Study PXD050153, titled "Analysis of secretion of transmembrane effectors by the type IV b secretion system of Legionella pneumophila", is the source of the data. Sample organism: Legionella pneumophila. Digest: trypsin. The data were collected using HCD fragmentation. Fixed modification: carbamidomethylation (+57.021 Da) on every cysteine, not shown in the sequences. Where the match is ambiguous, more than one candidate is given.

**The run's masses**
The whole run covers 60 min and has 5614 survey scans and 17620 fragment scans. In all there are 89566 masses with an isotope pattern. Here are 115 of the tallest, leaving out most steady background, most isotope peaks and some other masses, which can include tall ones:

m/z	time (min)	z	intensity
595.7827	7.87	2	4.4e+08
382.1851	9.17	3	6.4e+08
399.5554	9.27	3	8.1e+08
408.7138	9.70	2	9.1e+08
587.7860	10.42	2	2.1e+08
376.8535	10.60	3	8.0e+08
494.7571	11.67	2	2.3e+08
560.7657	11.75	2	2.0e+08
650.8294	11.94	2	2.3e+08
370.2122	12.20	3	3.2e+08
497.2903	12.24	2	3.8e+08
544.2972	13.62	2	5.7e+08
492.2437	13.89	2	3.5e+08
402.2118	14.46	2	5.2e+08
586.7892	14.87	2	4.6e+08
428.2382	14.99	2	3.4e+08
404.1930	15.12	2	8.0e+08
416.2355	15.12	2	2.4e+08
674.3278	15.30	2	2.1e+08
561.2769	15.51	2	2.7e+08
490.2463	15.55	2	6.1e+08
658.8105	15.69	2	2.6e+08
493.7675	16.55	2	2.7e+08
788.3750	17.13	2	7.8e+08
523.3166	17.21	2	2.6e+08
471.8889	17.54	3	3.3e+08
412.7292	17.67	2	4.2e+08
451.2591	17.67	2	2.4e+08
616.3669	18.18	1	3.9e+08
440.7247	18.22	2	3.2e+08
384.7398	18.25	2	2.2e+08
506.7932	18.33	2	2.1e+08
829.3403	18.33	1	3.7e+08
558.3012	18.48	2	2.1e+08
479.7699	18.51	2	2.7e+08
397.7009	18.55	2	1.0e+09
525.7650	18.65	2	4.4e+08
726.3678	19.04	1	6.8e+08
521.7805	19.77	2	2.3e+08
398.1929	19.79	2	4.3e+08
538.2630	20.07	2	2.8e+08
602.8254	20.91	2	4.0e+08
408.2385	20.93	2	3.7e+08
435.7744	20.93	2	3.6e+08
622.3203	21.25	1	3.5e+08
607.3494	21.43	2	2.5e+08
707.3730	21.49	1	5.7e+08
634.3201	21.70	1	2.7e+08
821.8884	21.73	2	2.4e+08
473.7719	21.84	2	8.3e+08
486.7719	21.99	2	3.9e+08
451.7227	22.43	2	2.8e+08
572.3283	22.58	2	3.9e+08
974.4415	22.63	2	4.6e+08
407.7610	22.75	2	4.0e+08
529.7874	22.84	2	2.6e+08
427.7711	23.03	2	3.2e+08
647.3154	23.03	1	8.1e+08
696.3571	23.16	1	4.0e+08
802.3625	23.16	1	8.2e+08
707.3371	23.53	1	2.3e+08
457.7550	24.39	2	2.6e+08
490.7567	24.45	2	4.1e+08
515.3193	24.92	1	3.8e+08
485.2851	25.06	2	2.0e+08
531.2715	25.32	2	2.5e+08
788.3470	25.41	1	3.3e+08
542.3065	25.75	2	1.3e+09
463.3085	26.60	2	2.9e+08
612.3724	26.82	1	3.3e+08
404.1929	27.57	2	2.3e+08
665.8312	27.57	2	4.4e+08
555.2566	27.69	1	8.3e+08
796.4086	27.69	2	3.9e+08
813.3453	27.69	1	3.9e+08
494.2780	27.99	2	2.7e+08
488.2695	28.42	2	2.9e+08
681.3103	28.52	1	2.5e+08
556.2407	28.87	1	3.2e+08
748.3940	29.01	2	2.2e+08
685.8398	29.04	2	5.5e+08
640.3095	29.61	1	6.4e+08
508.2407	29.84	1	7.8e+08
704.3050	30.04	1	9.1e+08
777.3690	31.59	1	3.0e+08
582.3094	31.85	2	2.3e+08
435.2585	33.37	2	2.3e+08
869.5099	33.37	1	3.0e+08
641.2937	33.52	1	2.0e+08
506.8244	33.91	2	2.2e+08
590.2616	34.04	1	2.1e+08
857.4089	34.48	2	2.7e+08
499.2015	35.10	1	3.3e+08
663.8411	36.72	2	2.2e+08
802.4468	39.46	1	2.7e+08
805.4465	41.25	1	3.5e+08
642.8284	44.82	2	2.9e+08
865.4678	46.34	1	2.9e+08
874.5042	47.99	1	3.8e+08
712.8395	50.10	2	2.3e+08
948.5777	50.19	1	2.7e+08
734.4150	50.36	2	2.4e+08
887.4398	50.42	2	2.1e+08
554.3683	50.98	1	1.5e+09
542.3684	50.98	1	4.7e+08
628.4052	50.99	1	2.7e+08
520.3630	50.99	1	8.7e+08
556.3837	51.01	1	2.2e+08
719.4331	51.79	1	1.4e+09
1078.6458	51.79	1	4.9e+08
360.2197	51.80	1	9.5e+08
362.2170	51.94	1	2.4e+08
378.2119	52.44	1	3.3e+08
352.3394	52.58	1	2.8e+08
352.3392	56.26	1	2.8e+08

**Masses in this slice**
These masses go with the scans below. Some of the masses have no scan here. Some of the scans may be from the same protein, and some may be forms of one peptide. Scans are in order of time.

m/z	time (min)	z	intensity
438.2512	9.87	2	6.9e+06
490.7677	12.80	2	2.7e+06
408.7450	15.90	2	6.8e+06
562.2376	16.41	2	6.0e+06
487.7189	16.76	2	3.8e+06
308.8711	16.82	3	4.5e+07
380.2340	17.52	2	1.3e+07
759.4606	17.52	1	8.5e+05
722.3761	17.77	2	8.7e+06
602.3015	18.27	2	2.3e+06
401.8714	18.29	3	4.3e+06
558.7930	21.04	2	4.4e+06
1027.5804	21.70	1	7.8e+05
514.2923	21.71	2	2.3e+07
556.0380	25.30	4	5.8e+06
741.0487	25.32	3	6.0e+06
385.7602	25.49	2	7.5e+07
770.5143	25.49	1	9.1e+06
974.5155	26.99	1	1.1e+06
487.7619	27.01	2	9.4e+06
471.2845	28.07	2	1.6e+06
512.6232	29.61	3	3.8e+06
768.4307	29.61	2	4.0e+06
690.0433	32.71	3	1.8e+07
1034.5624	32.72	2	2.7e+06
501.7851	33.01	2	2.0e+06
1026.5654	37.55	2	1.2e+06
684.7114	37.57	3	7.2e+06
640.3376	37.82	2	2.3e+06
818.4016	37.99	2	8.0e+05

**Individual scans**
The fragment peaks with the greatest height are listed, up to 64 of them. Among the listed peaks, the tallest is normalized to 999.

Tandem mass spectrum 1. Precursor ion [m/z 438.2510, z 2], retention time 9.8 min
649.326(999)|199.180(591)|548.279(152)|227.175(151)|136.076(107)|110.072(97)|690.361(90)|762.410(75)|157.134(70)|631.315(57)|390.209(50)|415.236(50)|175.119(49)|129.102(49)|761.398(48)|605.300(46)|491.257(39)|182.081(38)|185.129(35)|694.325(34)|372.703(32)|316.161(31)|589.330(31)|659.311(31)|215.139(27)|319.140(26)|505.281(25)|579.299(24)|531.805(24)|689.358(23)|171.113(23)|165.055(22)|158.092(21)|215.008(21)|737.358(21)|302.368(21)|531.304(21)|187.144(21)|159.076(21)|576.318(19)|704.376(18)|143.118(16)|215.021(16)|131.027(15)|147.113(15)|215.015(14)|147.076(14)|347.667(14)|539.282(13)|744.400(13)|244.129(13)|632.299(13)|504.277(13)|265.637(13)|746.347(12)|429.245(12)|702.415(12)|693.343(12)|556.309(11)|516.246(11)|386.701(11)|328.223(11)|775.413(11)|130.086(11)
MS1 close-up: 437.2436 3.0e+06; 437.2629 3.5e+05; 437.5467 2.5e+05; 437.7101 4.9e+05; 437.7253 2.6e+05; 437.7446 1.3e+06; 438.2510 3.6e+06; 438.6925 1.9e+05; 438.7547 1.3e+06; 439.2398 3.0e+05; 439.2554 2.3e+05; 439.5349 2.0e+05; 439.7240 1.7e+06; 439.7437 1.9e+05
Marked peaks: 649.326 = y7; 199.180 = a2; 548.279 = y6; 227.175 = b2; 762.410 = y8; 631.315 = y7-H2O; 390.209 = y4; 175.119 = y1; 491.257 = y5; 372.703 = y8-H2O^2+; 316.161 = y3-NH3; 215.139 = internal IT; 158.092 = y1-NH3; 187.144 = internal IT-CO; 159.076 = internal TG; 744.400 = y8-H2O; 632.299 = y7-NH3; 265.637 = y6-H2O^2+; 429.245 = prec-H2O^2+; 328.223 = b3
Rank 1: IITGTGGTR
Assignment confidence: high
Source protein: PH domain-containing protein (JBJ86_00490, A0A131N0I9)

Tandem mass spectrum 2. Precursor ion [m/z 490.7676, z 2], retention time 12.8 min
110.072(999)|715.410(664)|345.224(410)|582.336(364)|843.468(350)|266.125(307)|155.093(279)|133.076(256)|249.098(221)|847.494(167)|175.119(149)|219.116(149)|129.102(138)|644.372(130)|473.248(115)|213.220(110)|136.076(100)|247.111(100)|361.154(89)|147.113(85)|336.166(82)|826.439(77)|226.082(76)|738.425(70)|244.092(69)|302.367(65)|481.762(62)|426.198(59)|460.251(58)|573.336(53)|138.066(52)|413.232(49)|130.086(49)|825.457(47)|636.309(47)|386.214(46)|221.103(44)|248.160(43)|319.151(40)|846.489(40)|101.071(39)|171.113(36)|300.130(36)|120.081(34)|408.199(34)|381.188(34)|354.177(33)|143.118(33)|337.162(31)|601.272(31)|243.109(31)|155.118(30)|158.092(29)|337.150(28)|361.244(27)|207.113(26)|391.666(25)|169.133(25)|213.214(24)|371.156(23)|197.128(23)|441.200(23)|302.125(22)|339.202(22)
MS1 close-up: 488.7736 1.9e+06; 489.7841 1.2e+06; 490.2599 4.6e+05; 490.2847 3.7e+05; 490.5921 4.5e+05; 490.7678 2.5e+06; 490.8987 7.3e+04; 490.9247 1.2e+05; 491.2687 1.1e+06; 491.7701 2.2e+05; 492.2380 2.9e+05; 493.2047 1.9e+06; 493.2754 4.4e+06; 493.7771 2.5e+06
Marked peaks: 110.072 = imm H; 715.410 = y7; 345.224 = y3; 843.468 = y8; 266.125 = b2; 249.098 = b2-NH3; 175.119 = y1; 644.372 = y6; 826.439 = y8-NH3; 481.762 = prec-H2O^2+; 460.251 = y4; 573.336 = y5; 413.232 = y8-H2O^2+; 825.457 = y8-H2O; 636.309 = b6; 319.151 = b3-H2O; 101.071 = imm Q; 171.113 = internal GL; 408.199 = b4; 143.118 = internal GL-CO; 337.162 = b3; 158.092 = y1-NH3
Rank 1: HQAAIDGLR
Assignment confidence: high
Source protein: TolC family protein (O6C86_13570, A0AAP3HG09)

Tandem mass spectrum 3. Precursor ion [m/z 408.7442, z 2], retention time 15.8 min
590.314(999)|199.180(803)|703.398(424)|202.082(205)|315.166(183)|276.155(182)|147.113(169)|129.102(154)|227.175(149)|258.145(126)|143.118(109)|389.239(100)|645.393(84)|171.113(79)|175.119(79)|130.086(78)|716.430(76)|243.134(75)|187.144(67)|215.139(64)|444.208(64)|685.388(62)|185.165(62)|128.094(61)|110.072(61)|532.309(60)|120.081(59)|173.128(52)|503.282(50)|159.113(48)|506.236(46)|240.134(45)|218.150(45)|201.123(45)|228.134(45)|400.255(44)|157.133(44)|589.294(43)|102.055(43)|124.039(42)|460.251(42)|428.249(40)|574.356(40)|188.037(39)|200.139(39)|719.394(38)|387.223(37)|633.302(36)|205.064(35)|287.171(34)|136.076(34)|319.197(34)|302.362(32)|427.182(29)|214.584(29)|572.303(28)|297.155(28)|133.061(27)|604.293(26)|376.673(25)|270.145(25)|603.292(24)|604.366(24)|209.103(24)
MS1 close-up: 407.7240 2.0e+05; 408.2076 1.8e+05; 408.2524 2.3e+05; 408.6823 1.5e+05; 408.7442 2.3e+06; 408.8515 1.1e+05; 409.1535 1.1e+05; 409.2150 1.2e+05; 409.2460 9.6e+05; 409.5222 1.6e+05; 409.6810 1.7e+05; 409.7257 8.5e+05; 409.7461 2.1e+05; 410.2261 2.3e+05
Marked peaks: 590.314 = y5; 199.180 = a2; 703.398 = y6; 202.082 = internal SN; 315.166 = internal LSN; 276.155 = y2; 147.113 = y1; 129.102 = y1-H2O; 227.175 = b2; 258.145 = y2-H2O; 389.239 = y3; 130.086 = y1-NH3; 243.134 = internal IE; 215.139 = internal IE-CO; 444.208 = internal SNIE; 685.388 = y6-H2O; 173.128 = internal LS-CO; 503.282 = y4; 201.123 = internal LS; 228.134 = internal NI; 400.255 = a4; 102.055 = imm E; 428.249 = b4; 200.139 = internal NI-CO; 572.303 = y5-H2O; 297.155 = internal LSN-H2O
Rank 1: LLSNIEK
Assignment confidence: high
Source protein: Dot/Icm T4SS effector PpeB (ppeB, A0A128U062)

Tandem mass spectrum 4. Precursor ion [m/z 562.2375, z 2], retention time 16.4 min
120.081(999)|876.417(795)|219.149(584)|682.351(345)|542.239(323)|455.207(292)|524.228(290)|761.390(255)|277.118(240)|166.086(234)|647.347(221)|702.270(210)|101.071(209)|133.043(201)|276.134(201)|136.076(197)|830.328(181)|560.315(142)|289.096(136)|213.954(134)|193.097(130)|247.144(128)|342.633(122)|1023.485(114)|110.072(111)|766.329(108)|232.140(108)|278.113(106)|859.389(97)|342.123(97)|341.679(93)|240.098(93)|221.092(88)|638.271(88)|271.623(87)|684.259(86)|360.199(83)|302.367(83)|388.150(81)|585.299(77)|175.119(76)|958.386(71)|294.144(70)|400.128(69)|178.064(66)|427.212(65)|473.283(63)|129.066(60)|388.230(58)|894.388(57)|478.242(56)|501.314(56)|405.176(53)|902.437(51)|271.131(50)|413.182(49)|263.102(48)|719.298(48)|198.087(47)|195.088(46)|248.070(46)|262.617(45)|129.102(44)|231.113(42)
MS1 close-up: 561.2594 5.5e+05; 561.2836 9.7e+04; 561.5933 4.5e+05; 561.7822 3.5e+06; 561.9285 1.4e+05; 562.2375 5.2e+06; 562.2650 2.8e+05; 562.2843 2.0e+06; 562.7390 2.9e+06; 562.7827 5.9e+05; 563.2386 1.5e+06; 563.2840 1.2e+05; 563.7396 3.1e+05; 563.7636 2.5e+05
Marked peaks: 120.081 = imm F; 542.239 = b5; 455.207 = b4; 524.228 = b5-H2O; 277.118 = y2-NH3; 166.086 = y1; 702.270 = b6; 101.071 = imm Q; 133.043 = imm C(cam); 276.134 = y2-H2O; 830.328 = b7; 342.633 = b6-H2O^2+; 110.072 = imm H; 766.329 = b7-CH4SO; 342.123 = b3; 638.271 = b6-CH4SO; 271.623 = b5^2+; 684.259 = b6-H2O; 958.386 = b8; 294.144 = y2; 427.212 = a4; 894.388 = b8-CH4SO; 478.242 = b5-CH4SO; 405.176 = y3-NH3; 195.088 = b2; 262.617 = b5-H2O^2+
Rank 1: HGM(ox)LSCQQF
Assignment confidence: high
Source protein: Phosphate acyltransferase (plsX, Q5ZVP8)

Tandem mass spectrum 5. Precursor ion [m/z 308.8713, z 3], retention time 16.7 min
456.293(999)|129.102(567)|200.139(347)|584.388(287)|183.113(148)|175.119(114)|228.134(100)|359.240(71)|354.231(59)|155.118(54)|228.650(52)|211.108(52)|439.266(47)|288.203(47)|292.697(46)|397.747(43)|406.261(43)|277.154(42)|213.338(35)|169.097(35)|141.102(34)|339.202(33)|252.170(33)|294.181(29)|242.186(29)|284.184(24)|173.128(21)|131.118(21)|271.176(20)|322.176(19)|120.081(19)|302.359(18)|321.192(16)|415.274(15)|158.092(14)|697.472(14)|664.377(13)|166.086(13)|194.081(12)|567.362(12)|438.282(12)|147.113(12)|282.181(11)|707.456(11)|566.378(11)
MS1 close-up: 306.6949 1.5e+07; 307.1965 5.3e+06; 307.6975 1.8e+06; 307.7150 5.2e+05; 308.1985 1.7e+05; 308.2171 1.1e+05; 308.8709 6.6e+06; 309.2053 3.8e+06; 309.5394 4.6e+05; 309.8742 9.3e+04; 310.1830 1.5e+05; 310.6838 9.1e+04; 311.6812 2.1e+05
Marked peaks: 456.293 = b4; 129.102 = y1-H2O; 584.388 = b5; 228.650 = b4^2+; 439.266 = b4-NH3; 292.697 = b5^2+; 397.747 = y7-NH3^2+; 406.261 = y7^2+; 284.184 = b5-NH3^2+; 271.176 = y7^3+; 567.362 = b5-NH3; 438.282 = b4-H2O; 147.113 = y1; 566.378 = b5-H2O
Rank 1: LRVSKPPK
Assignment confidence: fairly high
Source protein: DNA ligase (ligA, A0A2S6F253)

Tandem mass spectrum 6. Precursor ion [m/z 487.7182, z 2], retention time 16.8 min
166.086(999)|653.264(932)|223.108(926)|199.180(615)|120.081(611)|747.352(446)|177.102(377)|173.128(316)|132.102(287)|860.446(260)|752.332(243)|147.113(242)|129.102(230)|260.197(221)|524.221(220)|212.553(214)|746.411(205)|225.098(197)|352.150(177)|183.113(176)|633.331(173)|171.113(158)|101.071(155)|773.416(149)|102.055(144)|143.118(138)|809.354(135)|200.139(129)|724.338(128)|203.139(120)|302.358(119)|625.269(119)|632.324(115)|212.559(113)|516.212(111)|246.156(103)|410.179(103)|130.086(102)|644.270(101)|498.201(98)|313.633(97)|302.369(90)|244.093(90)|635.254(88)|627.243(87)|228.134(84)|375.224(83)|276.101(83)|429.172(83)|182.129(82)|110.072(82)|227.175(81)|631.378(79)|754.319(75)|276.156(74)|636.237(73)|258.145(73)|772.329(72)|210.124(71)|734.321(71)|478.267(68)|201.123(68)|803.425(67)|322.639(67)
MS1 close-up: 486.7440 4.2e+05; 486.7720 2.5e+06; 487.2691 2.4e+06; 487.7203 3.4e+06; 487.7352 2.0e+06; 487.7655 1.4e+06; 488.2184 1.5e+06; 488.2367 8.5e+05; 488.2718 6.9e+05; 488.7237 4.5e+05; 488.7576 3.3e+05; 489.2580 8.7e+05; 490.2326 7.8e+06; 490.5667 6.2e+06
Marked peaks: 166.086 = y1; 653.264 = b7; 223.108 = y2; 120.081 = imm F; 752.332 = b8; 524.221 = b6; 225.098 = b2; 102.055 = imm E; 809.354 = b9; 724.338 = a8; 625.269 = a7; 410.179 = b5; 635.254 = b7-H2O; 110.072 = imm H; 636.237 = b7-NH3; 734.321 = b8-H2O
Rank 1: SHGGANEVGF
Assignment confidence: high
Source protein: Phosphate acyltransferase (plsX, Q5ZVP8)

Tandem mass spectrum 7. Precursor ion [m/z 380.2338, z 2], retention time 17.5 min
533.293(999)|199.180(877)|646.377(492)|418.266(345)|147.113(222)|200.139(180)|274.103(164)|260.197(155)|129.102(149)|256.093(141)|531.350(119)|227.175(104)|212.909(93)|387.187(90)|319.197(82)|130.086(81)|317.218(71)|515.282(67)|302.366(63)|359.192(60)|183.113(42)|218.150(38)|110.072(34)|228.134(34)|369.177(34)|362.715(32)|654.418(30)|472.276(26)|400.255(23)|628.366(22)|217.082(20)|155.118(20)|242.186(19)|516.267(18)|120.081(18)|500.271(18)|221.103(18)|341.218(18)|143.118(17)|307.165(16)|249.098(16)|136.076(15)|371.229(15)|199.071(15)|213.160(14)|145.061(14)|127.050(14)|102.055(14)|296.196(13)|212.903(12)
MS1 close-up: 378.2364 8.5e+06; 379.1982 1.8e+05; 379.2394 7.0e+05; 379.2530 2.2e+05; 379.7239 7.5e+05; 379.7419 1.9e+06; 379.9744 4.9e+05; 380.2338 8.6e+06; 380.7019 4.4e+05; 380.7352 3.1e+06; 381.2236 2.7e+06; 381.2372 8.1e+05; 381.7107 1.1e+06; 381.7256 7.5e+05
Marked peaks: 533.293 = y5; 199.180 = a2; 646.377 = y6; 418.266 = y4; 147.113 = y1; 274.103 = internal DTG; 260.197 = y2; 129.102 = y1-H2O; 256.093 = internal DTG-H2O; 227.175 = b2; 387.187 = internal IDTG; 130.086 = y1-NH3; 317.218 = y3; 515.282 = y5-H2O; 472.276 = a5; 400.255 = y4-H2O; 628.366 = y6-H2O; 217.082 = internal DT; 242.186 = y2-H2O; 516.267 = y5-NH3; 500.271 = b5; 371.229 = prec-H2O^2+; 199.071 = internal DT-H2O
Rank 1: LIDTGLK
Assignment confidence: fairly high
Source protein: TolC family protein (O6C86_13570, A0AAP3HG09)

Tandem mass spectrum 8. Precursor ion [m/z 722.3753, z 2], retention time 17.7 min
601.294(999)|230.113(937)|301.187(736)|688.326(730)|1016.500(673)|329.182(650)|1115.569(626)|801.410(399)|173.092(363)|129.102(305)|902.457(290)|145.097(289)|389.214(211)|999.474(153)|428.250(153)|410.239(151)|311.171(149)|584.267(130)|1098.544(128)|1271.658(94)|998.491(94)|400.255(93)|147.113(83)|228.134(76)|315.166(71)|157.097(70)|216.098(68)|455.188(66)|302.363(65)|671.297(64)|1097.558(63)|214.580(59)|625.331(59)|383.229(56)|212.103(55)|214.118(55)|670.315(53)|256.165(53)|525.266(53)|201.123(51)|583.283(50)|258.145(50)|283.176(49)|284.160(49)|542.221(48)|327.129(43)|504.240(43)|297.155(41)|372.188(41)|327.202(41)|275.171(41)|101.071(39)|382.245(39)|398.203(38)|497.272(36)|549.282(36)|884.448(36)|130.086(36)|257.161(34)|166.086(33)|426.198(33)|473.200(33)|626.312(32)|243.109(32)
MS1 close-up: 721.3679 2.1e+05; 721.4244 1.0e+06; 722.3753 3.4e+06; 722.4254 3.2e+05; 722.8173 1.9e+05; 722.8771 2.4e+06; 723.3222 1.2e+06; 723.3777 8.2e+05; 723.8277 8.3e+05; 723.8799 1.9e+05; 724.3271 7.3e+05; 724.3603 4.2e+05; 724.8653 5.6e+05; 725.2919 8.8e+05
Marked peaks: 601.294 = y5; 230.113 = b3; 301.187 = a4; 688.326 = y6; 1016.500 = y9; 329.182 = b4; 1115.569 = y10; 801.410 = y7; 173.092 = b2; 129.102 = y1-H2O; 902.457 = y8; 145.097 = a2; 389.214 = y3; 999.474 = y9-NH3; 428.250 = b5; 410.239 = b5-H2O; 311.171 = b4-H2O; 584.267 = y5-NH3; 1098.544 = y10-NH3; 1271.658 = y12; 998.491 = y9-H2O; 400.255 = a5; 147.113 = y1; 228.134 = internal AGV; 315.166 = internal VNT; 157.097 = internal GV; 216.098 = internal NT; 455.188 = internal PDNQ; 671.297 = y6-NH3; 1097.558 = y10-H2O; 625.331 = b7-H2O; 212.103 = b3-H2O; 214.118 = internal VN; 670.315 = y6-H2O; 256.165 = internal GVV; 525.266 = b6-NH3; 201.123 = internal LS; 583.283 = y5-H2O; 258.145 = y2-NH3; 327.129 = internal PDN; 504.240 = y4; 297.155 = internal VNT-H2O; 372.188 = y3-NH3; 327.202 = internal AGVV; 275.171 = y2; 101.071 = imm Q; 549.282 = y10-H2O^2+; 884.448 = y8-H2O; 130.086 = y1-NH3; 257.161 = y2-H2O; 626.312 = b7-NH3; 243.109 = internal NQ
Rank 1: TAGVVNTLSPDNQK
Assignment confidence: high
Source protein: Dot/Icm T4SS effector PpeB (ppeB, A0A128U062)

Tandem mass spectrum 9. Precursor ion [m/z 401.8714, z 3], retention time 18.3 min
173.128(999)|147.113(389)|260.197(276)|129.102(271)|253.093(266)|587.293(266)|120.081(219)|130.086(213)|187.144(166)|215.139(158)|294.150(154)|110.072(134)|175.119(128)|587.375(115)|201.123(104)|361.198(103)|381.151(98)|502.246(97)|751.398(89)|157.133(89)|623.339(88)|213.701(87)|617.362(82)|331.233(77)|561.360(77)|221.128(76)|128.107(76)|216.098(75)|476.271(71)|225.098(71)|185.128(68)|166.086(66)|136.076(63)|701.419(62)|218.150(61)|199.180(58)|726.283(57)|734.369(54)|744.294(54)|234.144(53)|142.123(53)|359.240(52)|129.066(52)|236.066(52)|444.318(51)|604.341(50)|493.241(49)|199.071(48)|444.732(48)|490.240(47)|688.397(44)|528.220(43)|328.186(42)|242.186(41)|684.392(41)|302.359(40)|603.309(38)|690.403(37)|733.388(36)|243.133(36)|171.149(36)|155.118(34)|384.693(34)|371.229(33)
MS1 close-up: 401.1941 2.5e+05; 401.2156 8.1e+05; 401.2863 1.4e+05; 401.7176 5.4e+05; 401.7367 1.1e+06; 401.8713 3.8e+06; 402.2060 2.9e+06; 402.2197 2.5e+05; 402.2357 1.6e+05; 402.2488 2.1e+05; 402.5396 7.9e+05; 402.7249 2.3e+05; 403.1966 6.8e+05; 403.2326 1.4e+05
Marked peaks: 173.128 = a2; 147.113 = y1; 260.197 = y2; 129.102 = y1-H2O; 253.093 = internal DH; 120.081 = imm F; 130.086 = y1-NH3; 215.139 = internal EL-CO; 110.072 = imm H; 201.123 = b2; 381.151 = internal DHQ; 502.246 = y8^2+; 751.398 = y6; 623.339 = y5; 476.271 = y4; 225.098 = internal DH-CO; 734.369 = y6-NH3; 493.241 = y8-H2O^2+; 444.732 = y7^2+; 528.220 = internal DHQF; 242.186 = y2-H2O; 733.388 = y6-H2O; 243.133 = internal EL; 371.229 = y3-H2O
Rank 1: SIDHQFSELK
Assignment confidence: high
Source protein: Dot/Icm T4SS effector PpeB (ppeB, A0A128U062)

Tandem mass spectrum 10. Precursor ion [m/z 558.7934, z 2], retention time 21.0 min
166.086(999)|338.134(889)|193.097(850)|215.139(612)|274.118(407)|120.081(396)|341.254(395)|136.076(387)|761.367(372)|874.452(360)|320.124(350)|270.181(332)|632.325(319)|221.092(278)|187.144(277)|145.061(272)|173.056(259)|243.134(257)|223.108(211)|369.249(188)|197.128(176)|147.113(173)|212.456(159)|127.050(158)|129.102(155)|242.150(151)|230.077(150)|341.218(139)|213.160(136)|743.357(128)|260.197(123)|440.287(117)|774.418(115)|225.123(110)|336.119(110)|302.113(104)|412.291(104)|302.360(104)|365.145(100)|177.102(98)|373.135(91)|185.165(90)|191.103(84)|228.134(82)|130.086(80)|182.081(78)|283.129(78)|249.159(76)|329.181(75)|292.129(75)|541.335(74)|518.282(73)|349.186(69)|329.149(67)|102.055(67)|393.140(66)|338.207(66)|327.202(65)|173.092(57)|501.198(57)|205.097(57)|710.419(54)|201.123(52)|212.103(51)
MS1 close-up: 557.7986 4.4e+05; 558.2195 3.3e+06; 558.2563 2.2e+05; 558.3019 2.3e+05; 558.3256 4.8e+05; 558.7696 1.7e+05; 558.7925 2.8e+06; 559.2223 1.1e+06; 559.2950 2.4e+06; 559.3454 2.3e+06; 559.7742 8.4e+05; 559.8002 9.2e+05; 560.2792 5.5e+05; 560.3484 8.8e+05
Marked peaks: 215.139 = a2; 761.367 = y6; 874.452 = y7; 632.325 = y5; 243.134 = b2; 147.113 = y1; 129.102 = y1-H2O; 743.357 = y6-H2O; 260.197 = y2; 225.123 = b2-H2O; 373.135 = internal ENE; 130.086 = y1-NH3; 518.282 = y4; 102.055 = a1; 338.207 = b3-H2O
Rank 1: ELLENEEIK
Assignment confidence: fairly high
Source protein: Dot/Icm T4SS effector PpeB (ppeB, A0A128U062)

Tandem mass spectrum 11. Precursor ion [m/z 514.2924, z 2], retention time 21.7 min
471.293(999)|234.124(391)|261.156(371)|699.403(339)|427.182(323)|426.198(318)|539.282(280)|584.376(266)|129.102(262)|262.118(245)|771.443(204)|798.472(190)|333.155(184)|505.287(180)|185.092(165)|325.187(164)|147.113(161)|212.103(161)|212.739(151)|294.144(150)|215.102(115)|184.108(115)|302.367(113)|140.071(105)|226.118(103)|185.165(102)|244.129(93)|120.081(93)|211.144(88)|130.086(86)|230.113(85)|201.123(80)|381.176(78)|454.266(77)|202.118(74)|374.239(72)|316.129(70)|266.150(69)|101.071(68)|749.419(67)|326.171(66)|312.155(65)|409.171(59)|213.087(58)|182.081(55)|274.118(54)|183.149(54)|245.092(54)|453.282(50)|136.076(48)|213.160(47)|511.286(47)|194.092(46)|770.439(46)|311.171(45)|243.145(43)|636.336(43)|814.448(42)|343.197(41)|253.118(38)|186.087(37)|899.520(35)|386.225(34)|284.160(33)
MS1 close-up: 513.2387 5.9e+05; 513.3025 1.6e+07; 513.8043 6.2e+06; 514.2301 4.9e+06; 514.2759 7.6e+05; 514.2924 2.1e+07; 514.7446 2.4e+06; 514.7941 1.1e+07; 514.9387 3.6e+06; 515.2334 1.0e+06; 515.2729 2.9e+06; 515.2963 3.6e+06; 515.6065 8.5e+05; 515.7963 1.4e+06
Marked peaks: 471.293 = y4; 261.156 = y2; 699.403 = y6; 427.182 = b4-NH3; 426.198 = b4-H2O; 539.282 = b5-H2O; 584.376 = y5; 129.102 = y1-H2O; 798.472 = y7; 505.287 = prec-H2O^2+; 325.187 = internal PLN; 147.113 = y1; 212.103 = b2-H2O; 215.102 = internal VD; 244.129 = y2-NH3; 211.144 = internal IP; 130.086 = y1-NH3; 230.113 = b2; 201.123 = internal TV; 454.266 = y4-NH3; 202.118 = a2; 374.239 = y3; 101.071 = a1; 749.419 = b7-H2O; 326.171 = internal DIP; 312.155 = b3-NH3; 213.087 = b2-NH3; 183.149 = internal IP-CO; 453.282 = y4-H2O; 311.171 = b3-H2O; 243.145 = y2-H2O; 636.336 = b6-H2O; 899.520 = y8
Rank 1: QTVDIPLNK
Assignment confidence: high
Source protein: PH domain-containing protein (JBJ86_00490, A0A131N0I9)

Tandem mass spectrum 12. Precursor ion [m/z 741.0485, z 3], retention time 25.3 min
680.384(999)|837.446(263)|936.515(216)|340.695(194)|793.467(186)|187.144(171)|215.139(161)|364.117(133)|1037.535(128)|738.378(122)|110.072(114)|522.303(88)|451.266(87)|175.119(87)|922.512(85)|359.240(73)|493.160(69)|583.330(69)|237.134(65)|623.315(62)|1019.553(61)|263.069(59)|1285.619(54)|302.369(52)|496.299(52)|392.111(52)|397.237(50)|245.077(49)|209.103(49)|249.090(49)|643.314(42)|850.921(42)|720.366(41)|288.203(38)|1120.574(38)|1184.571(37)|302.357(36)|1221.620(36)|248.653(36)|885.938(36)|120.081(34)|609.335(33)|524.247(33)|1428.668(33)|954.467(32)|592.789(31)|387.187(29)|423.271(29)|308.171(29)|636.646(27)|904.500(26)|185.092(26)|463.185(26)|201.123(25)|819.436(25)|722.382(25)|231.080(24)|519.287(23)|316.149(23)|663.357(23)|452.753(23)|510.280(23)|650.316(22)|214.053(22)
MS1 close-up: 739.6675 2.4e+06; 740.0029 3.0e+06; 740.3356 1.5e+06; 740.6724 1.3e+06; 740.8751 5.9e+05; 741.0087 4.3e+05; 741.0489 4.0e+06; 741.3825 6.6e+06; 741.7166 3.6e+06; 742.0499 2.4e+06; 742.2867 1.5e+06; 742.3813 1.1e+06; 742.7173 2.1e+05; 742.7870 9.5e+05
Marked peaks: 680.384 = y6; 837.446 = b8; 936.515 = b9; 340.695 = y6^2+; 793.467 = y7; 187.144 = a2; 215.139 = b2; 364.117 = internal TM(ox)D; 1037.535 = y9; 738.378 = b7; 110.072 = imm H; 522.303 = b5; 451.266 = b4; 175.119 = y1; 922.512 = y8; 359.240 = y3; 493.160 = internal TM(ox)DE; 583.330 = y5; 237.134 = internal VH; 1019.553 = b10-H2O; 263.069 = internal M(ox)D; 1285.619 = y11; 496.299 = y4; 392.111 = internal M(ox)DE; 397.237 = y7^2+; 245.077 = internal DE; 209.103 = internal HA; 249.090 = internal TM(ox); 643.314 = y11^2+; 720.366 = b7-H2O; 288.203 = y2; 1120.574 = y10-CH4SO; 1184.571 = y10; 1221.620 = y11-CH4SO; 248.653 = y4^2+; 885.938 = y16^2+; 609.335 = b6; 1428.668 = b13; 954.467 = y17^2+; 592.789 = y10^2+; 387.187 = internal ASEV; 423.271 = a4; 308.171 = internal VHA; 636.646 = y17^3+; 904.500 = y8-H2O; 185.092 = internal PS; 463.185 = internal VTM(ox)D; 201.123 = internal VT; 819.436 = b8-H2O; 231.080 = internal TM(ox)-H2O; 519.287 = b10^2+; 316.149 = internal SEV; 663.357 = y6-NH3; 452.753 = y8-H2O^2+; 510.280 = b10-H2O^2+; 650.316 = b12^2+
Rank 1: TIVHASEVVTM(ox)DELPSHALR
Assignment confidence: high
Source protein: Phosphate acyltransferase (plsX, Q5ZVP8)

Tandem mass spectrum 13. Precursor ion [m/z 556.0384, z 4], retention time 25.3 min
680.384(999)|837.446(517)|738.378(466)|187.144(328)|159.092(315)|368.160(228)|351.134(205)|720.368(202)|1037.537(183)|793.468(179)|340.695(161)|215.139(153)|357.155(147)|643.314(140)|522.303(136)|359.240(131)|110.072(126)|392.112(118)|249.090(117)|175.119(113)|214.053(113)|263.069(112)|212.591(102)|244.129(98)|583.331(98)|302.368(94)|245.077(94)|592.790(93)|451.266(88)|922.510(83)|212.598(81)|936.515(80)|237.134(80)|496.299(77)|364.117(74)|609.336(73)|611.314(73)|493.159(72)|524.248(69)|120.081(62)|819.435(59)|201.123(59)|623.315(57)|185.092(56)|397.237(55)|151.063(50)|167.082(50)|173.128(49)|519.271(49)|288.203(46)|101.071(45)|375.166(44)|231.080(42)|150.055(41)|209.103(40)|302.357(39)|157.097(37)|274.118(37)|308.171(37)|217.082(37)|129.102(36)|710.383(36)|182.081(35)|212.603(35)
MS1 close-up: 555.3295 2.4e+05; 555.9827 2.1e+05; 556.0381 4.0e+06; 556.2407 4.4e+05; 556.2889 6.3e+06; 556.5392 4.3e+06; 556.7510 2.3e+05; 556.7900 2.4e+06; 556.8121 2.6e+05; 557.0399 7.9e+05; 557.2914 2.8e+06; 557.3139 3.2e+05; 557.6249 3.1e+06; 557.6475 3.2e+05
The same neutral mass as scan 12, at another charge and at about the same time. The peaks in common include scan 12's y6, y6^2+, y7, y7^2+, y8, y9, y10^2+ and y11^2+.
Marked peaks: 680.384 = y6; 837.446 = b8; 738.378 = b7; 187.144 = a2; 720.368 = b7-H2O; 1037.537 = y9; 793.468 = y7; 340.695 = y6^2+; 215.139 = b2; 643.314 = y11^2+; 522.303 = b5; 359.240 = y3; 110.072 = imm H; 392.112 = internal M(ox)DE; 249.090 = internal TM(ox); 175.119 = y1; 263.069 = internal M(ox)D; 583.331 = y5; 245.077 = internal DE; 592.790 = y10^2+; 451.266 = b4; 922.510 = y8; 936.515 = b9; 237.134 = internal VH; 496.299 = y4; 364.117 = internal TM(ox)D; 609.336 = b6; 611.314 = y11-CH4SO^2+; 493.159 = internal TM(ox)DE; 819.435 = b8-H2O; 201.123 = internal VT; 185.092 = internal PS; 397.237 = y7^2+; 167.082 = internal PS-H2O; 173.128 = internal VT-CO; 519.271 = y9^2+; 288.203 = y2; 231.080 = internal TM(ox)-H2O; 209.103 = internal HA; 157.097 = internal PS-CO; 308.171 = y8^3+; 217.082 = internal SE; 710.383 = a7
Rank 1: TIVHASEVVTM(ox)DELPSHALR
Assignment confidence: high
Source protein: Phosphate acyltransferase (plsX, Q5ZVP8)

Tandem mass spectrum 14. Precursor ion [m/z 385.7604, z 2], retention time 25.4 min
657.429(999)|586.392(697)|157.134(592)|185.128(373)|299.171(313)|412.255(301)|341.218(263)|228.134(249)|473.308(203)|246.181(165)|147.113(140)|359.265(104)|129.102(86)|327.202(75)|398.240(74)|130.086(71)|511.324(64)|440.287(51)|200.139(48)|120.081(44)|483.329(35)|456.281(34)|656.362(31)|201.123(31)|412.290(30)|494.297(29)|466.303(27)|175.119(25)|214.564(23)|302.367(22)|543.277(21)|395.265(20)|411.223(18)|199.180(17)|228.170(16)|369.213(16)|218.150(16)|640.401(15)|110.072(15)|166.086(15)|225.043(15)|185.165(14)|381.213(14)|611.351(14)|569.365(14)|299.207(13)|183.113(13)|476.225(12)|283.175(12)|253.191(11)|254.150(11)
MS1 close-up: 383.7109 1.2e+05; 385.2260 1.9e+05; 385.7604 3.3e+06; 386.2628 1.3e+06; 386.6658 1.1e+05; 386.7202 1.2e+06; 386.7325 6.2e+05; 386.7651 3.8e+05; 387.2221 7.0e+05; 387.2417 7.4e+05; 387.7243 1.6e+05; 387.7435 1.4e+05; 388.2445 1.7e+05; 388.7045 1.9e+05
Marked peaks: 657.429 = y6; 586.392 = y5; 157.134 = a2; 185.128 = b2; 299.171 = internal AIN; 412.255 = b4; 341.218 = internal INL; 228.134 = internal IN; 473.308 = y4; 246.181 = y2; 147.113 = y1; 359.265 = y3; 129.102 = y1-H2O; 327.202 = internal NLV; 130.086 = y1-NH3; 440.287 = internal INLV; 200.139 = internal IN-CO; 456.281 = y4-NH3; 228.170 = y2-H2O; 640.401 = y6-NH3; 569.365 = y5-NH3
Rank 1: IAINLVK
Assignment confidence: high
Source protein: Phosphate acyltransferase (plsX, Q5ZVP8)

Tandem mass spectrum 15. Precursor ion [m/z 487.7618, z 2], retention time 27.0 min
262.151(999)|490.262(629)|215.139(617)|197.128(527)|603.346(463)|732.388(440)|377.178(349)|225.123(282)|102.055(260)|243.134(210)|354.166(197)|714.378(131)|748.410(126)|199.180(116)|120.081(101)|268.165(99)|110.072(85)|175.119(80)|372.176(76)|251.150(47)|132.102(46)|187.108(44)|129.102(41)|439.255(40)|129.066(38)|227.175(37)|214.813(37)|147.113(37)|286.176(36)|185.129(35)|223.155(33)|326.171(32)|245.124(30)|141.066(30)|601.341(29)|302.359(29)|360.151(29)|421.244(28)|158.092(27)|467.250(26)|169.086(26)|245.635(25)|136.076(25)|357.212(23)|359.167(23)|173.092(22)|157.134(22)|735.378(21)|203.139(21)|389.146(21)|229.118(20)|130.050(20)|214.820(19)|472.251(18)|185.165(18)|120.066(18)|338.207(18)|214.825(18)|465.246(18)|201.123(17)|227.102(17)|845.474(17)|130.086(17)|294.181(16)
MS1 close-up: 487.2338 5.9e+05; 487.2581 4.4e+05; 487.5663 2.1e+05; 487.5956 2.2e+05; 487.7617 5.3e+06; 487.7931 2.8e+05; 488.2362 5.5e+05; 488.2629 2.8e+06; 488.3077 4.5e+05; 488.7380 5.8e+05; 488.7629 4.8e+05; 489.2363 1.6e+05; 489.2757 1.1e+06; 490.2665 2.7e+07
Marked peaks: 262.151 = y2; 490.262 = y4; 215.139 = a2; 603.346 = y5; 732.388 = y6; 377.178 = y3; 225.123 = b2-H2O; 102.055 = a1; 243.134 = b2; 354.166 = b3-H2O; 714.378 = y6-H2O; 199.180 = internal IL-CO; 175.119 = y1; 372.176 = b3; 227.175 = internal IL; 245.124 = y2-NH3; 360.151 = y3-NH3; 158.092 = y1-NH3; 467.250 = b4-H2O; 245.635 = y4^2+; 359.167 = y3-H2O; 229.118 = internal LD; 472.251 = y4-H2O; 201.123 = internal LD-CO; 845.474 = y7
Rank 1: ELEILDSR
Assignment confidence: high
Source protein: Dot/Icm T4SS effector PpeB (ppeB, A0A128U062)

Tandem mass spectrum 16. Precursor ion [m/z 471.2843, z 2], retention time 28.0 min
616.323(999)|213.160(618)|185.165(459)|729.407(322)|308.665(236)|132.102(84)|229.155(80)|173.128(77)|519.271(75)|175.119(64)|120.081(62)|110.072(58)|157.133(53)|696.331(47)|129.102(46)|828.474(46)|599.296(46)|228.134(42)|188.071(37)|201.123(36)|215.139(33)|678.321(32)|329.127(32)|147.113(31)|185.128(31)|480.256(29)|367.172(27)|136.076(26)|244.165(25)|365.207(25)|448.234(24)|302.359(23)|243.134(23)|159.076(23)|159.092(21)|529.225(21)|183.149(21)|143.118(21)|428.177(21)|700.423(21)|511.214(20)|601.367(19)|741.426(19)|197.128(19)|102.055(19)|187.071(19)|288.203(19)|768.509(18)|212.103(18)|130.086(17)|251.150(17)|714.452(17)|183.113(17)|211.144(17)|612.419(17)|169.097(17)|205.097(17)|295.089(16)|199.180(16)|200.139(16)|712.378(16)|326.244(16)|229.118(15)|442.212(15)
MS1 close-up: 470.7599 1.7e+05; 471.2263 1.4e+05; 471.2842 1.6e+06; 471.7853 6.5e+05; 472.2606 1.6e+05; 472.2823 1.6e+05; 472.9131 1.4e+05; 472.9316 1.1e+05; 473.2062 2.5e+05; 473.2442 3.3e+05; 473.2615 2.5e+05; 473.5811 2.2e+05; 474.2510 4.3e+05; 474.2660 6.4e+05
Marked peaks: 616.323 = y5; 213.160 = b2; 185.165 = a2; 729.407 = y6; 308.665 = y5^2+; 519.271 = y4; 175.119 = y1; 828.474 = y7; 599.296 = y5-NH3; 329.127 = internal PAC; 365.207 = y6^2+; 448.234 = y3; 183.149 = internal IP-CO; 288.203 = y2; 211.144 = internal IP; 169.097 = internal PA; 712.378 = y6-NH3; 326.244 = b3; 442.212 = internal IPAC
Rank 1: IVIPACIR
Assignment confidence: high
Source protein: Phosphate acyltransferase (plsX, Q5ZVP8)

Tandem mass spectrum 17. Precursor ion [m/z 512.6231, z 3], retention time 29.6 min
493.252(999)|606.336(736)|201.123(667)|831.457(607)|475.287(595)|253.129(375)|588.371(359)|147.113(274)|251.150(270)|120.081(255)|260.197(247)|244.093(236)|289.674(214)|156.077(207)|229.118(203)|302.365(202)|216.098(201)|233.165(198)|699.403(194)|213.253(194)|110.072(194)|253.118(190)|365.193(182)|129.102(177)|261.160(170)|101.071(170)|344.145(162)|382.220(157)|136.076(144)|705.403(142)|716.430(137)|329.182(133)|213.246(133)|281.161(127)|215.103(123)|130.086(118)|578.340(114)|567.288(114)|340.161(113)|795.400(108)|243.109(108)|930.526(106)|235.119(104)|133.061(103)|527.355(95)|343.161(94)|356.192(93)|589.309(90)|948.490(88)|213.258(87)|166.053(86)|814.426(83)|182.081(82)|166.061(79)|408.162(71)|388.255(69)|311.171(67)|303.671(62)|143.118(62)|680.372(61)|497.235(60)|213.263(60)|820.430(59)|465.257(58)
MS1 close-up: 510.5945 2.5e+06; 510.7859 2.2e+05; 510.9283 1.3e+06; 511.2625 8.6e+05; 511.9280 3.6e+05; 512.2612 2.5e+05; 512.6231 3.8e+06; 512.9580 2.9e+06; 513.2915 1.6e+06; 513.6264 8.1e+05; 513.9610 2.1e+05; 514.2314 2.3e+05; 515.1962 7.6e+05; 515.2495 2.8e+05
Marked peaks: 493.252 = b4; 606.336 = b5; 201.123 = internal LS; 831.457 = y7; 475.287 = y4; 588.371 = y5; 147.113 = y1; 251.150 = b2; 260.197 = y2; 244.093 = internal DQ; 216.098 = internal SQ; 699.403 = y6-NH3; 110.072 = imm H; 365.193 = b3; 129.102 = y1-H2O; 101.071 = imm Q; 705.403 = b6; 716.430 = y6; 329.182 = internal QLS; 215.103 = internal VD; 130.086 = y1-NH3; 578.340 = a5; 243.109 = internal NQ; 930.526 = y8; 343.161 = internal VDQ; 356.192 = internal NQI; 589.309 = b5-NH3; 948.490 = b8; 814.426 = y7-NH3; 388.255 = y3; 311.171 = internal QLS-H2O; 303.671 = b5^2+; 820.430 = b7; 465.257 = a4
Rank 1: IHNQIVDQLSQIK
Assignment confidence: high
Source protein: Dot/Icm T4SS effector PpeB (ppeB, A0A128U062)

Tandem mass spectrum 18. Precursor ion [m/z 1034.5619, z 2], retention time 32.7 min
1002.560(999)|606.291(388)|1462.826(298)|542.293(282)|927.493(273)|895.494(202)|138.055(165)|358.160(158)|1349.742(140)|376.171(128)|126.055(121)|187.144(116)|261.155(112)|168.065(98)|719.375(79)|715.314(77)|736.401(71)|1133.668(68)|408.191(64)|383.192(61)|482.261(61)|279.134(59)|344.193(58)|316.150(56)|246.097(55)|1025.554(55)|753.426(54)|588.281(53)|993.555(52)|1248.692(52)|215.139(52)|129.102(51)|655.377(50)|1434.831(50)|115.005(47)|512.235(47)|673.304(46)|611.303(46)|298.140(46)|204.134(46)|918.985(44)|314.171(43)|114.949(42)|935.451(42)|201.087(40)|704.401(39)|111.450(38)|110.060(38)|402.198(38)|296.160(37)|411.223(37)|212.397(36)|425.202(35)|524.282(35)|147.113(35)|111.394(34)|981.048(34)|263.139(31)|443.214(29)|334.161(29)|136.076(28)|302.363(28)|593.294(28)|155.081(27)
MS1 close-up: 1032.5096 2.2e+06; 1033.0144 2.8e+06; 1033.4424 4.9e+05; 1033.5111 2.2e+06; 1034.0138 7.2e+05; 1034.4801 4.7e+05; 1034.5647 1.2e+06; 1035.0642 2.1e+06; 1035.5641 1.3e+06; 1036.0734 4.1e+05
Marked peaks: 1002.560 = prec-CH4SO^2+; 606.291 = y6; 1462.826 = b14; 542.293 = y6-CH4SO; 927.493 = y18^2+; 895.494 = y18-CH4SO^2+; 1349.742 = b13; 187.144 = a2; 261.155 = y3; 719.375 = y7; 736.401 = y14^2+; 1133.668 = b11; 408.191 = y4; 383.192 = internal PGID; 344.193 = y4-CH4SO; 316.150 = internal VSE; 1025.554 = prec-H2O^2+; 753.426 = b7; 588.281 = y6-H2O; 215.139 = b2; 129.102 = y1-H2O; 655.377 = y7-CH4SO; 1434.831 = a14; 298.140 = internal VSE-H2O; 204.134 = y2; 918.985 = y18-NH3^2+; 935.451 = y9; 704.401 = y14-CH4SO^2+; 147.113 = y1
Rank 1: TLPGIDRPAIVSELPTM(ox)GGK
Assignment confidence: high
Source protein: Phosphate acyltransferase (plsX, Q5ZVP8)

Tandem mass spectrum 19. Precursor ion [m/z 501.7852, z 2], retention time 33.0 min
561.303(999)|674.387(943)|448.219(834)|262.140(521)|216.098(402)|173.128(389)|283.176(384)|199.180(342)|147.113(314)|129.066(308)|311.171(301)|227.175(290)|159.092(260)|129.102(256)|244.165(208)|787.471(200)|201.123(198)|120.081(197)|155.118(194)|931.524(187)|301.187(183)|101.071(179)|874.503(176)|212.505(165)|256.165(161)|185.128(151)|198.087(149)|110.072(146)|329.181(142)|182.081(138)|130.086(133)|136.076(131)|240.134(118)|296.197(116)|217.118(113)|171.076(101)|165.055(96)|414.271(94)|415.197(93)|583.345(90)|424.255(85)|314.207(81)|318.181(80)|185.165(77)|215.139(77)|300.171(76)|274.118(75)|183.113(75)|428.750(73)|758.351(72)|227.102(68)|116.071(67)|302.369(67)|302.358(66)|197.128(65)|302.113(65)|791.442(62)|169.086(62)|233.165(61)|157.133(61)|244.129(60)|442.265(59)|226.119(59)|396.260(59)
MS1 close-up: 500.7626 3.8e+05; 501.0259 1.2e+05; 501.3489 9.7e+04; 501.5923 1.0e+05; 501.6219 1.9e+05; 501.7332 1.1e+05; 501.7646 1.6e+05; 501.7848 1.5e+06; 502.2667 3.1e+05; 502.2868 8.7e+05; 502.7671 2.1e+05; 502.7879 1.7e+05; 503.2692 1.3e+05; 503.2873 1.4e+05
Marked peaks: 561.303 = y4; 674.387 = y5; 448.219 = y3; 262.140 = y2; 216.098 = b3; 173.128 = internal SL-CO; 199.180 = internal LI-CO; 147.113 = y1; 129.066 = b2; 311.171 = b4-H2O; 227.175 = internal LI; 159.092 = imm W; 129.102 = y1-H2O; 787.471 = y6; 201.123 = internal SL; 931.524 = y8; 301.187 = a4; 101.071 = a2; 874.503 = y7; 198.087 = b3-H2O; 329.181 = b4; 130.086 = y1-NH3; 296.197 = internal SLI-H2O; 414.271 = a5; 415.197 = internal IWD; 424.255 = b5-H2O; 314.207 = internal SLI; 300.171 = internal IW; 274.118 = internal WD-CO; 183.113 = internal SL-H2O; 428.750 = y7-H2O^2+; 302.113 = internal WD; 244.129 = y2-H2O; 442.265 = b5
Rank 1: AGSLIIWDK
Assignment confidence: high
Source protein: Sterol desaturase family protein (JBJ86_10700, A0AAN5T1Q5)

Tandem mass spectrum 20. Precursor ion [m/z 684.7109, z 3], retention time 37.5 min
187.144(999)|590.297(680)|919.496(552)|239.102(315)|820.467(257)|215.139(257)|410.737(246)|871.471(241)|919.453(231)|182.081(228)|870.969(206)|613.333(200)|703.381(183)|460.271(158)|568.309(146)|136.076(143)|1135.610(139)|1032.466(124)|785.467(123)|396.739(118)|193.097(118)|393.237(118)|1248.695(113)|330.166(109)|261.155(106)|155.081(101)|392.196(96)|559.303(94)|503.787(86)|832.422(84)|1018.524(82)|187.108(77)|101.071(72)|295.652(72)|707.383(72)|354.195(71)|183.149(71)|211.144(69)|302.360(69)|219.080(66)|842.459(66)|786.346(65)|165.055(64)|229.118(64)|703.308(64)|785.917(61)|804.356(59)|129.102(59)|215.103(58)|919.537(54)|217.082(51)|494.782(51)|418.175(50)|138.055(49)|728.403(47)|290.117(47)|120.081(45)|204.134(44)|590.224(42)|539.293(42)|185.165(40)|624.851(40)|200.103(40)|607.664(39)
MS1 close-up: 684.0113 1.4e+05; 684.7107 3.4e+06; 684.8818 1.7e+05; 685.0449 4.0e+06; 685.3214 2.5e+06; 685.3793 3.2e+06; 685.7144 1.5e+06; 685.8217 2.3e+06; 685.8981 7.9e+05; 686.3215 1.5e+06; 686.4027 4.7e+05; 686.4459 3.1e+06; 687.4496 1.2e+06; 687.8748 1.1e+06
Against scan 18, this peptide measures about 16.00 Da lighter. Recurring here: scan 18's b2, y2 and y3. Moved by the same mass, divided by the ion's charge: scan 18's y4 to 392.196, y6 to 590.297, y7 to 703.381, y9 to 919.453, y14^2+ to 728.403.
Marked peaks: 187.144 = a2; 590.297 = y6; 919.496 = y18^2+; 215.139 = b2; 871.471 = y17^2+ 13C; 919.453 = y9; 870.969 = y17^2+; 613.333 = y18^3+; 703.381 = y7; 330.166 = internal SEL; 261.155 = y3; 155.081 = internal PG; 392.196 = y4; 832.422 = y8; 1018.524 = y10; 187.108 = y2-NH3; 295.652 = y6^2+; 183.149 = internal LP-CO; 211.144 = internal LP; 842.459 = y16^2+; 229.118 = internal ID; 785.917 = y15^2+; 129.102 = y1-H2O; 217.082 = internal SE; 728.403 = y14^2+; 290.117 = internal TMG; 204.134 = y2; 539.293 = internal PGIDR
Rank 1: TLPGIDRPAIVSELPTMGGK
Assignment confidence: high
Source protein: Phosphate acyltransferase (plsX, Q5ZVP8)

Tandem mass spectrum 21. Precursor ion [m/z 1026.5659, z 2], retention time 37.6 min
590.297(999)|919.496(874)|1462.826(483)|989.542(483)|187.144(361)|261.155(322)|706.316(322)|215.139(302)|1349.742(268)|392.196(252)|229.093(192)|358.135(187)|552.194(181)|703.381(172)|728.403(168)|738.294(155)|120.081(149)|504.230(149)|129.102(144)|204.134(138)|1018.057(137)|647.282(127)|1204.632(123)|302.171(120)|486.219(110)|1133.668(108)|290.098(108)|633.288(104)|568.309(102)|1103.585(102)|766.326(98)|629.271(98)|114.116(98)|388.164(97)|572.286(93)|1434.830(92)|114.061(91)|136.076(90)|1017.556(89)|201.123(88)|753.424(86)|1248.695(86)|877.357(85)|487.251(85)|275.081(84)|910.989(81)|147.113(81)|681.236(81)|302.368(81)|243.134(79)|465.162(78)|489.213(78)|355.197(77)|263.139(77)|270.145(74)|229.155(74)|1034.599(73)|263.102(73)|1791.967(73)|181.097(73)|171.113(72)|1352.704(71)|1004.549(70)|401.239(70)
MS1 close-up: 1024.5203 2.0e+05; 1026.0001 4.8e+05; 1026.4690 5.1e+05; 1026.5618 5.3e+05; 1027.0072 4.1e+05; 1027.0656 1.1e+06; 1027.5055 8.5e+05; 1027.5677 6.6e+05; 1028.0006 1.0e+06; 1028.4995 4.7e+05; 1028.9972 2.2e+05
The same neutral mass as scan 20, in a different charge state and at about the same time. The peaks in common include that scan's b2, y2, y3, y4, y6, y7, y14^2+ and y18^2+.
Marked peaks: 590.297 = y6; 919.496 = y18^2+; 1462.826 = b14; 187.144 = a2; 261.155 = y3; 215.139 = b2; 1349.742 = b13; 392.196 = y4; 703.381 = y7; 728.403 = y14^2+; 129.102 = y1-H2O; 204.134 = y2; 1018.057 = prec-NH3^2+; 1133.668 = b11; 572.286 = y6-H2O; 1434.830 = a14; 1017.556 = prec-H2O^2+; 753.424 = b7; 910.989 = y18-NH3^2+; 147.113 = y1; 243.134 = internal EL; 1034.599 = b10; 1791.967 = b17; 171.113 = internal GI
Rank 1: TLPGIDRPAIVSELPTMGGK
Assignment confidence: high
Source protein: Phosphate acyltransferase (plsX, Q5ZVP8)

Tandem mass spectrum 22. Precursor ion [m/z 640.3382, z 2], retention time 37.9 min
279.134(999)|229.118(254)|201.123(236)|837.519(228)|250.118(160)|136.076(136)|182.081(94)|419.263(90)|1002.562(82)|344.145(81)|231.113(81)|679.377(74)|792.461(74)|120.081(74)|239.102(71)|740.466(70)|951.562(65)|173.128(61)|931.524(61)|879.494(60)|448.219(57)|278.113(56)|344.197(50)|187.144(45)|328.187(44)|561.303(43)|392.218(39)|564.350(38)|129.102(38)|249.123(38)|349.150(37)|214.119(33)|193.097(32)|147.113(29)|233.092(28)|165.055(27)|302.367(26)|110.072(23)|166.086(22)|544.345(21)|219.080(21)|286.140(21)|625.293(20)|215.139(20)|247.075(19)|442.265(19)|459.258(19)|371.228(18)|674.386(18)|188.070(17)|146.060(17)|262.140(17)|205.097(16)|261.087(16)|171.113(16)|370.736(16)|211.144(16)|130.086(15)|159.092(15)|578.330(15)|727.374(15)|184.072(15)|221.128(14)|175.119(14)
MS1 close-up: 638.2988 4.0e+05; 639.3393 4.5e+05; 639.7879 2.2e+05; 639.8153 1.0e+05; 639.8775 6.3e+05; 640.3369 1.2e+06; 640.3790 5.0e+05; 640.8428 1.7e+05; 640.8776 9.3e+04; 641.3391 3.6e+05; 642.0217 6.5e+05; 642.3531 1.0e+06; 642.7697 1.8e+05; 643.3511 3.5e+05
Against scan 19, the neutral mass is about 277.11 Da heavier. The peaks in common include that scan's y1, y2, y3, y4, y5 and y8.
Marked peaks: 250.118 = a2; 136.076 = imm Y; 1002.562 = y9; 931.524 = y8; 448.219 = y3; 278.113 = b2; 561.303 = y4; 129.102 = y1-H2O; 349.150 = b3; 147.113 = y1; 674.386 = y5; 262.140 = y2; 261.087 = b2-NH3; 130.086 = y1-NH3; 159.092 = imm W
Rank 1: NYAGSLIIWDK
Assignment confidence: high
Source protein: Sterol desaturase family protein (JBJ86_10700, A0AAN5T1Q5)

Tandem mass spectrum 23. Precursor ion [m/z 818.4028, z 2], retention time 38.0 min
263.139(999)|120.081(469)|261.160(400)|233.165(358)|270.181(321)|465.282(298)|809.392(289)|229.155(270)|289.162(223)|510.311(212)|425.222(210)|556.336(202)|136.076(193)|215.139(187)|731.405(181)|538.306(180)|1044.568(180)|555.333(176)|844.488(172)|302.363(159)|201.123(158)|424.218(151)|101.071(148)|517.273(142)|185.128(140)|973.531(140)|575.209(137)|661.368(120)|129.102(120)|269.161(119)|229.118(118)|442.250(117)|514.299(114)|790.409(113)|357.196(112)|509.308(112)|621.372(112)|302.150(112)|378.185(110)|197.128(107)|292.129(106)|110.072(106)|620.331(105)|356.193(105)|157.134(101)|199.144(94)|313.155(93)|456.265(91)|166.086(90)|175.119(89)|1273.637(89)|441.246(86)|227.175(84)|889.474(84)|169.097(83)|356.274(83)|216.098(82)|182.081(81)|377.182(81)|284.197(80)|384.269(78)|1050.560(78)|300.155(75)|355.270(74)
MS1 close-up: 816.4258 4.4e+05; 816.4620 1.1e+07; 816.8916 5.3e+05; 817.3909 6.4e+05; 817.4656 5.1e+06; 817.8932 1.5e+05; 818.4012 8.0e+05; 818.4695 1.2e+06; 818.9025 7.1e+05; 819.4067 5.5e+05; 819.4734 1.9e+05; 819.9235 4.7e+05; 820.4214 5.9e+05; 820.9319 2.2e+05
Marked peaks: 120.081 = imm F; 809.392 = prec-H2O^2+; 289.162 = y3; 731.405 = y7; 1044.568 = y10; 844.488 = y8; 101.071 = a1; 517.273 = y5; 973.531 = y9; 575.209 = b5-NH3; 357.196 = y7-H2O^2+; 175.119 = y1; 1273.637 = y12; 216.098 = b2
Rank 1: QSFNDAELTILDGGR
Assignment confidence: high
Source protein: Threonylcarbamoyl-AMP synthase (I8Y58_001615, A0AAN5KR55)

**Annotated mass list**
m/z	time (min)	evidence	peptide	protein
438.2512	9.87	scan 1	IITGTGGTR	PH domain-containing protein (A0A131N0I9)
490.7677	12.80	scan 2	HQAAIDGLR	TolC family protein (A0AAP3HG09)
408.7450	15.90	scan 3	LLSNIEK	ppeB
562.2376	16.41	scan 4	HGM(ox)LSCQQF	plsX
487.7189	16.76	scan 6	SHGGANEVGF	plsX
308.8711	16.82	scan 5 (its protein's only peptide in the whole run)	LRVSKPPK	ligA (rests on one peptide)
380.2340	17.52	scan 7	LIDTGLK	TolC family protein (A0AAP3HG09)
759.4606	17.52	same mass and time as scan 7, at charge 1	LIDTGLK	TolC family protein (A0AAP3HG09)
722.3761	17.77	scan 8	TAGVVNTLSPDNQK	ppeB
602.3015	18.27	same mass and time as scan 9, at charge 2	SIDHQFSELK	ppeB
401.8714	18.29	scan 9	SIDHQFSELK	ppeB
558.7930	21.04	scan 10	ELLENEEIK	ppeB
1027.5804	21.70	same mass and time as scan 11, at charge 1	QTVDIPLNK	PH domain-containing protein (A0A131N0I9)
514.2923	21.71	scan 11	QTVDIPLNK	PH domain-containing protein (A0A131N0I9)
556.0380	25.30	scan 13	TIVHASEVVTM(ox)DELPSHALR	plsX
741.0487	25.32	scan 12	TIVHASEVVTM(ox)DELPSHALR	plsX
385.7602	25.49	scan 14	IAINLVK	plsX
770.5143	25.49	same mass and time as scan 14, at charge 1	IAINLVK	plsX
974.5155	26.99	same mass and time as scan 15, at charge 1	ELEILDSR	ppeB
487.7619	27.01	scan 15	ELEILDSR	ppeB
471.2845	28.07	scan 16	IVIPACIR	plsX
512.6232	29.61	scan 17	IHNQIVDQLSQIK	ppeB
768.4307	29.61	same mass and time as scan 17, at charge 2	IHNQIVDQLSQIK	ppeB
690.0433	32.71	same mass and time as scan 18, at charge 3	TLPGIDRPAIVSELPTM(ox)GGK	plsX
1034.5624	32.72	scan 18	TLPGIDRPAIVSELPTM(ox)GGK	plsX
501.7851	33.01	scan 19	AGSLIIWDK	Sterol desaturase family protein (A0AAN5T1Q5)
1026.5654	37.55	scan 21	TLPGIDRPAIVSELPTMGGK	plsX
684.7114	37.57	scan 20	TLPGIDRPAIVSELPTMGGK	plsX
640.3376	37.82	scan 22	NYAGSLIIWDK	Sterol desaturase family protein (A0AAN5T1Q5)
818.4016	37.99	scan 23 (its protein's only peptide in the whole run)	QSFNDAELTILDGGR	Threonylcarbamoyl-AMP synthase (A0AAN5KR55) (rests on one peptide)

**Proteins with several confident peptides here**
- Scans 1 and 11: 2 peptides of PH domain-containing protein (JBJ86_00490, A0A131N0I9). These scans cover residues 85-93 and 114-122 of its 146 residues.
- Scans 2 and 7: 2 peptides of TolC family protein (O6C86_13570, A0AAP3HG09). These scans cover residues 68-74 and 150-158 of its 450 residues.
- Scans 3, 8, 9, 10, 15 and 17: 6 peptides of Dot/Icm T4SS effector PpeB (ppeB, A0A128U062). These scans cover residues 21-30, 42-54, 183-190, 215-228, 230-236 and 470-478 of its 546 residues.
- Scans 4, 6, 12, 13, 14, 16, 18, 20 and 21: 6 peptides of Phosphate acyltransferase (plsX, Q5ZVP8). These scans cover residues 19-26, 52-80, 89-95, 121-140 and 300-309 of its 342 residues.
- Scans 19 and 22: 2 peptides of Sterol desaturase family protein (JBJ86_10700, A0AAN5T1Q5). These scans cover residues 201-211 of its 400 residues.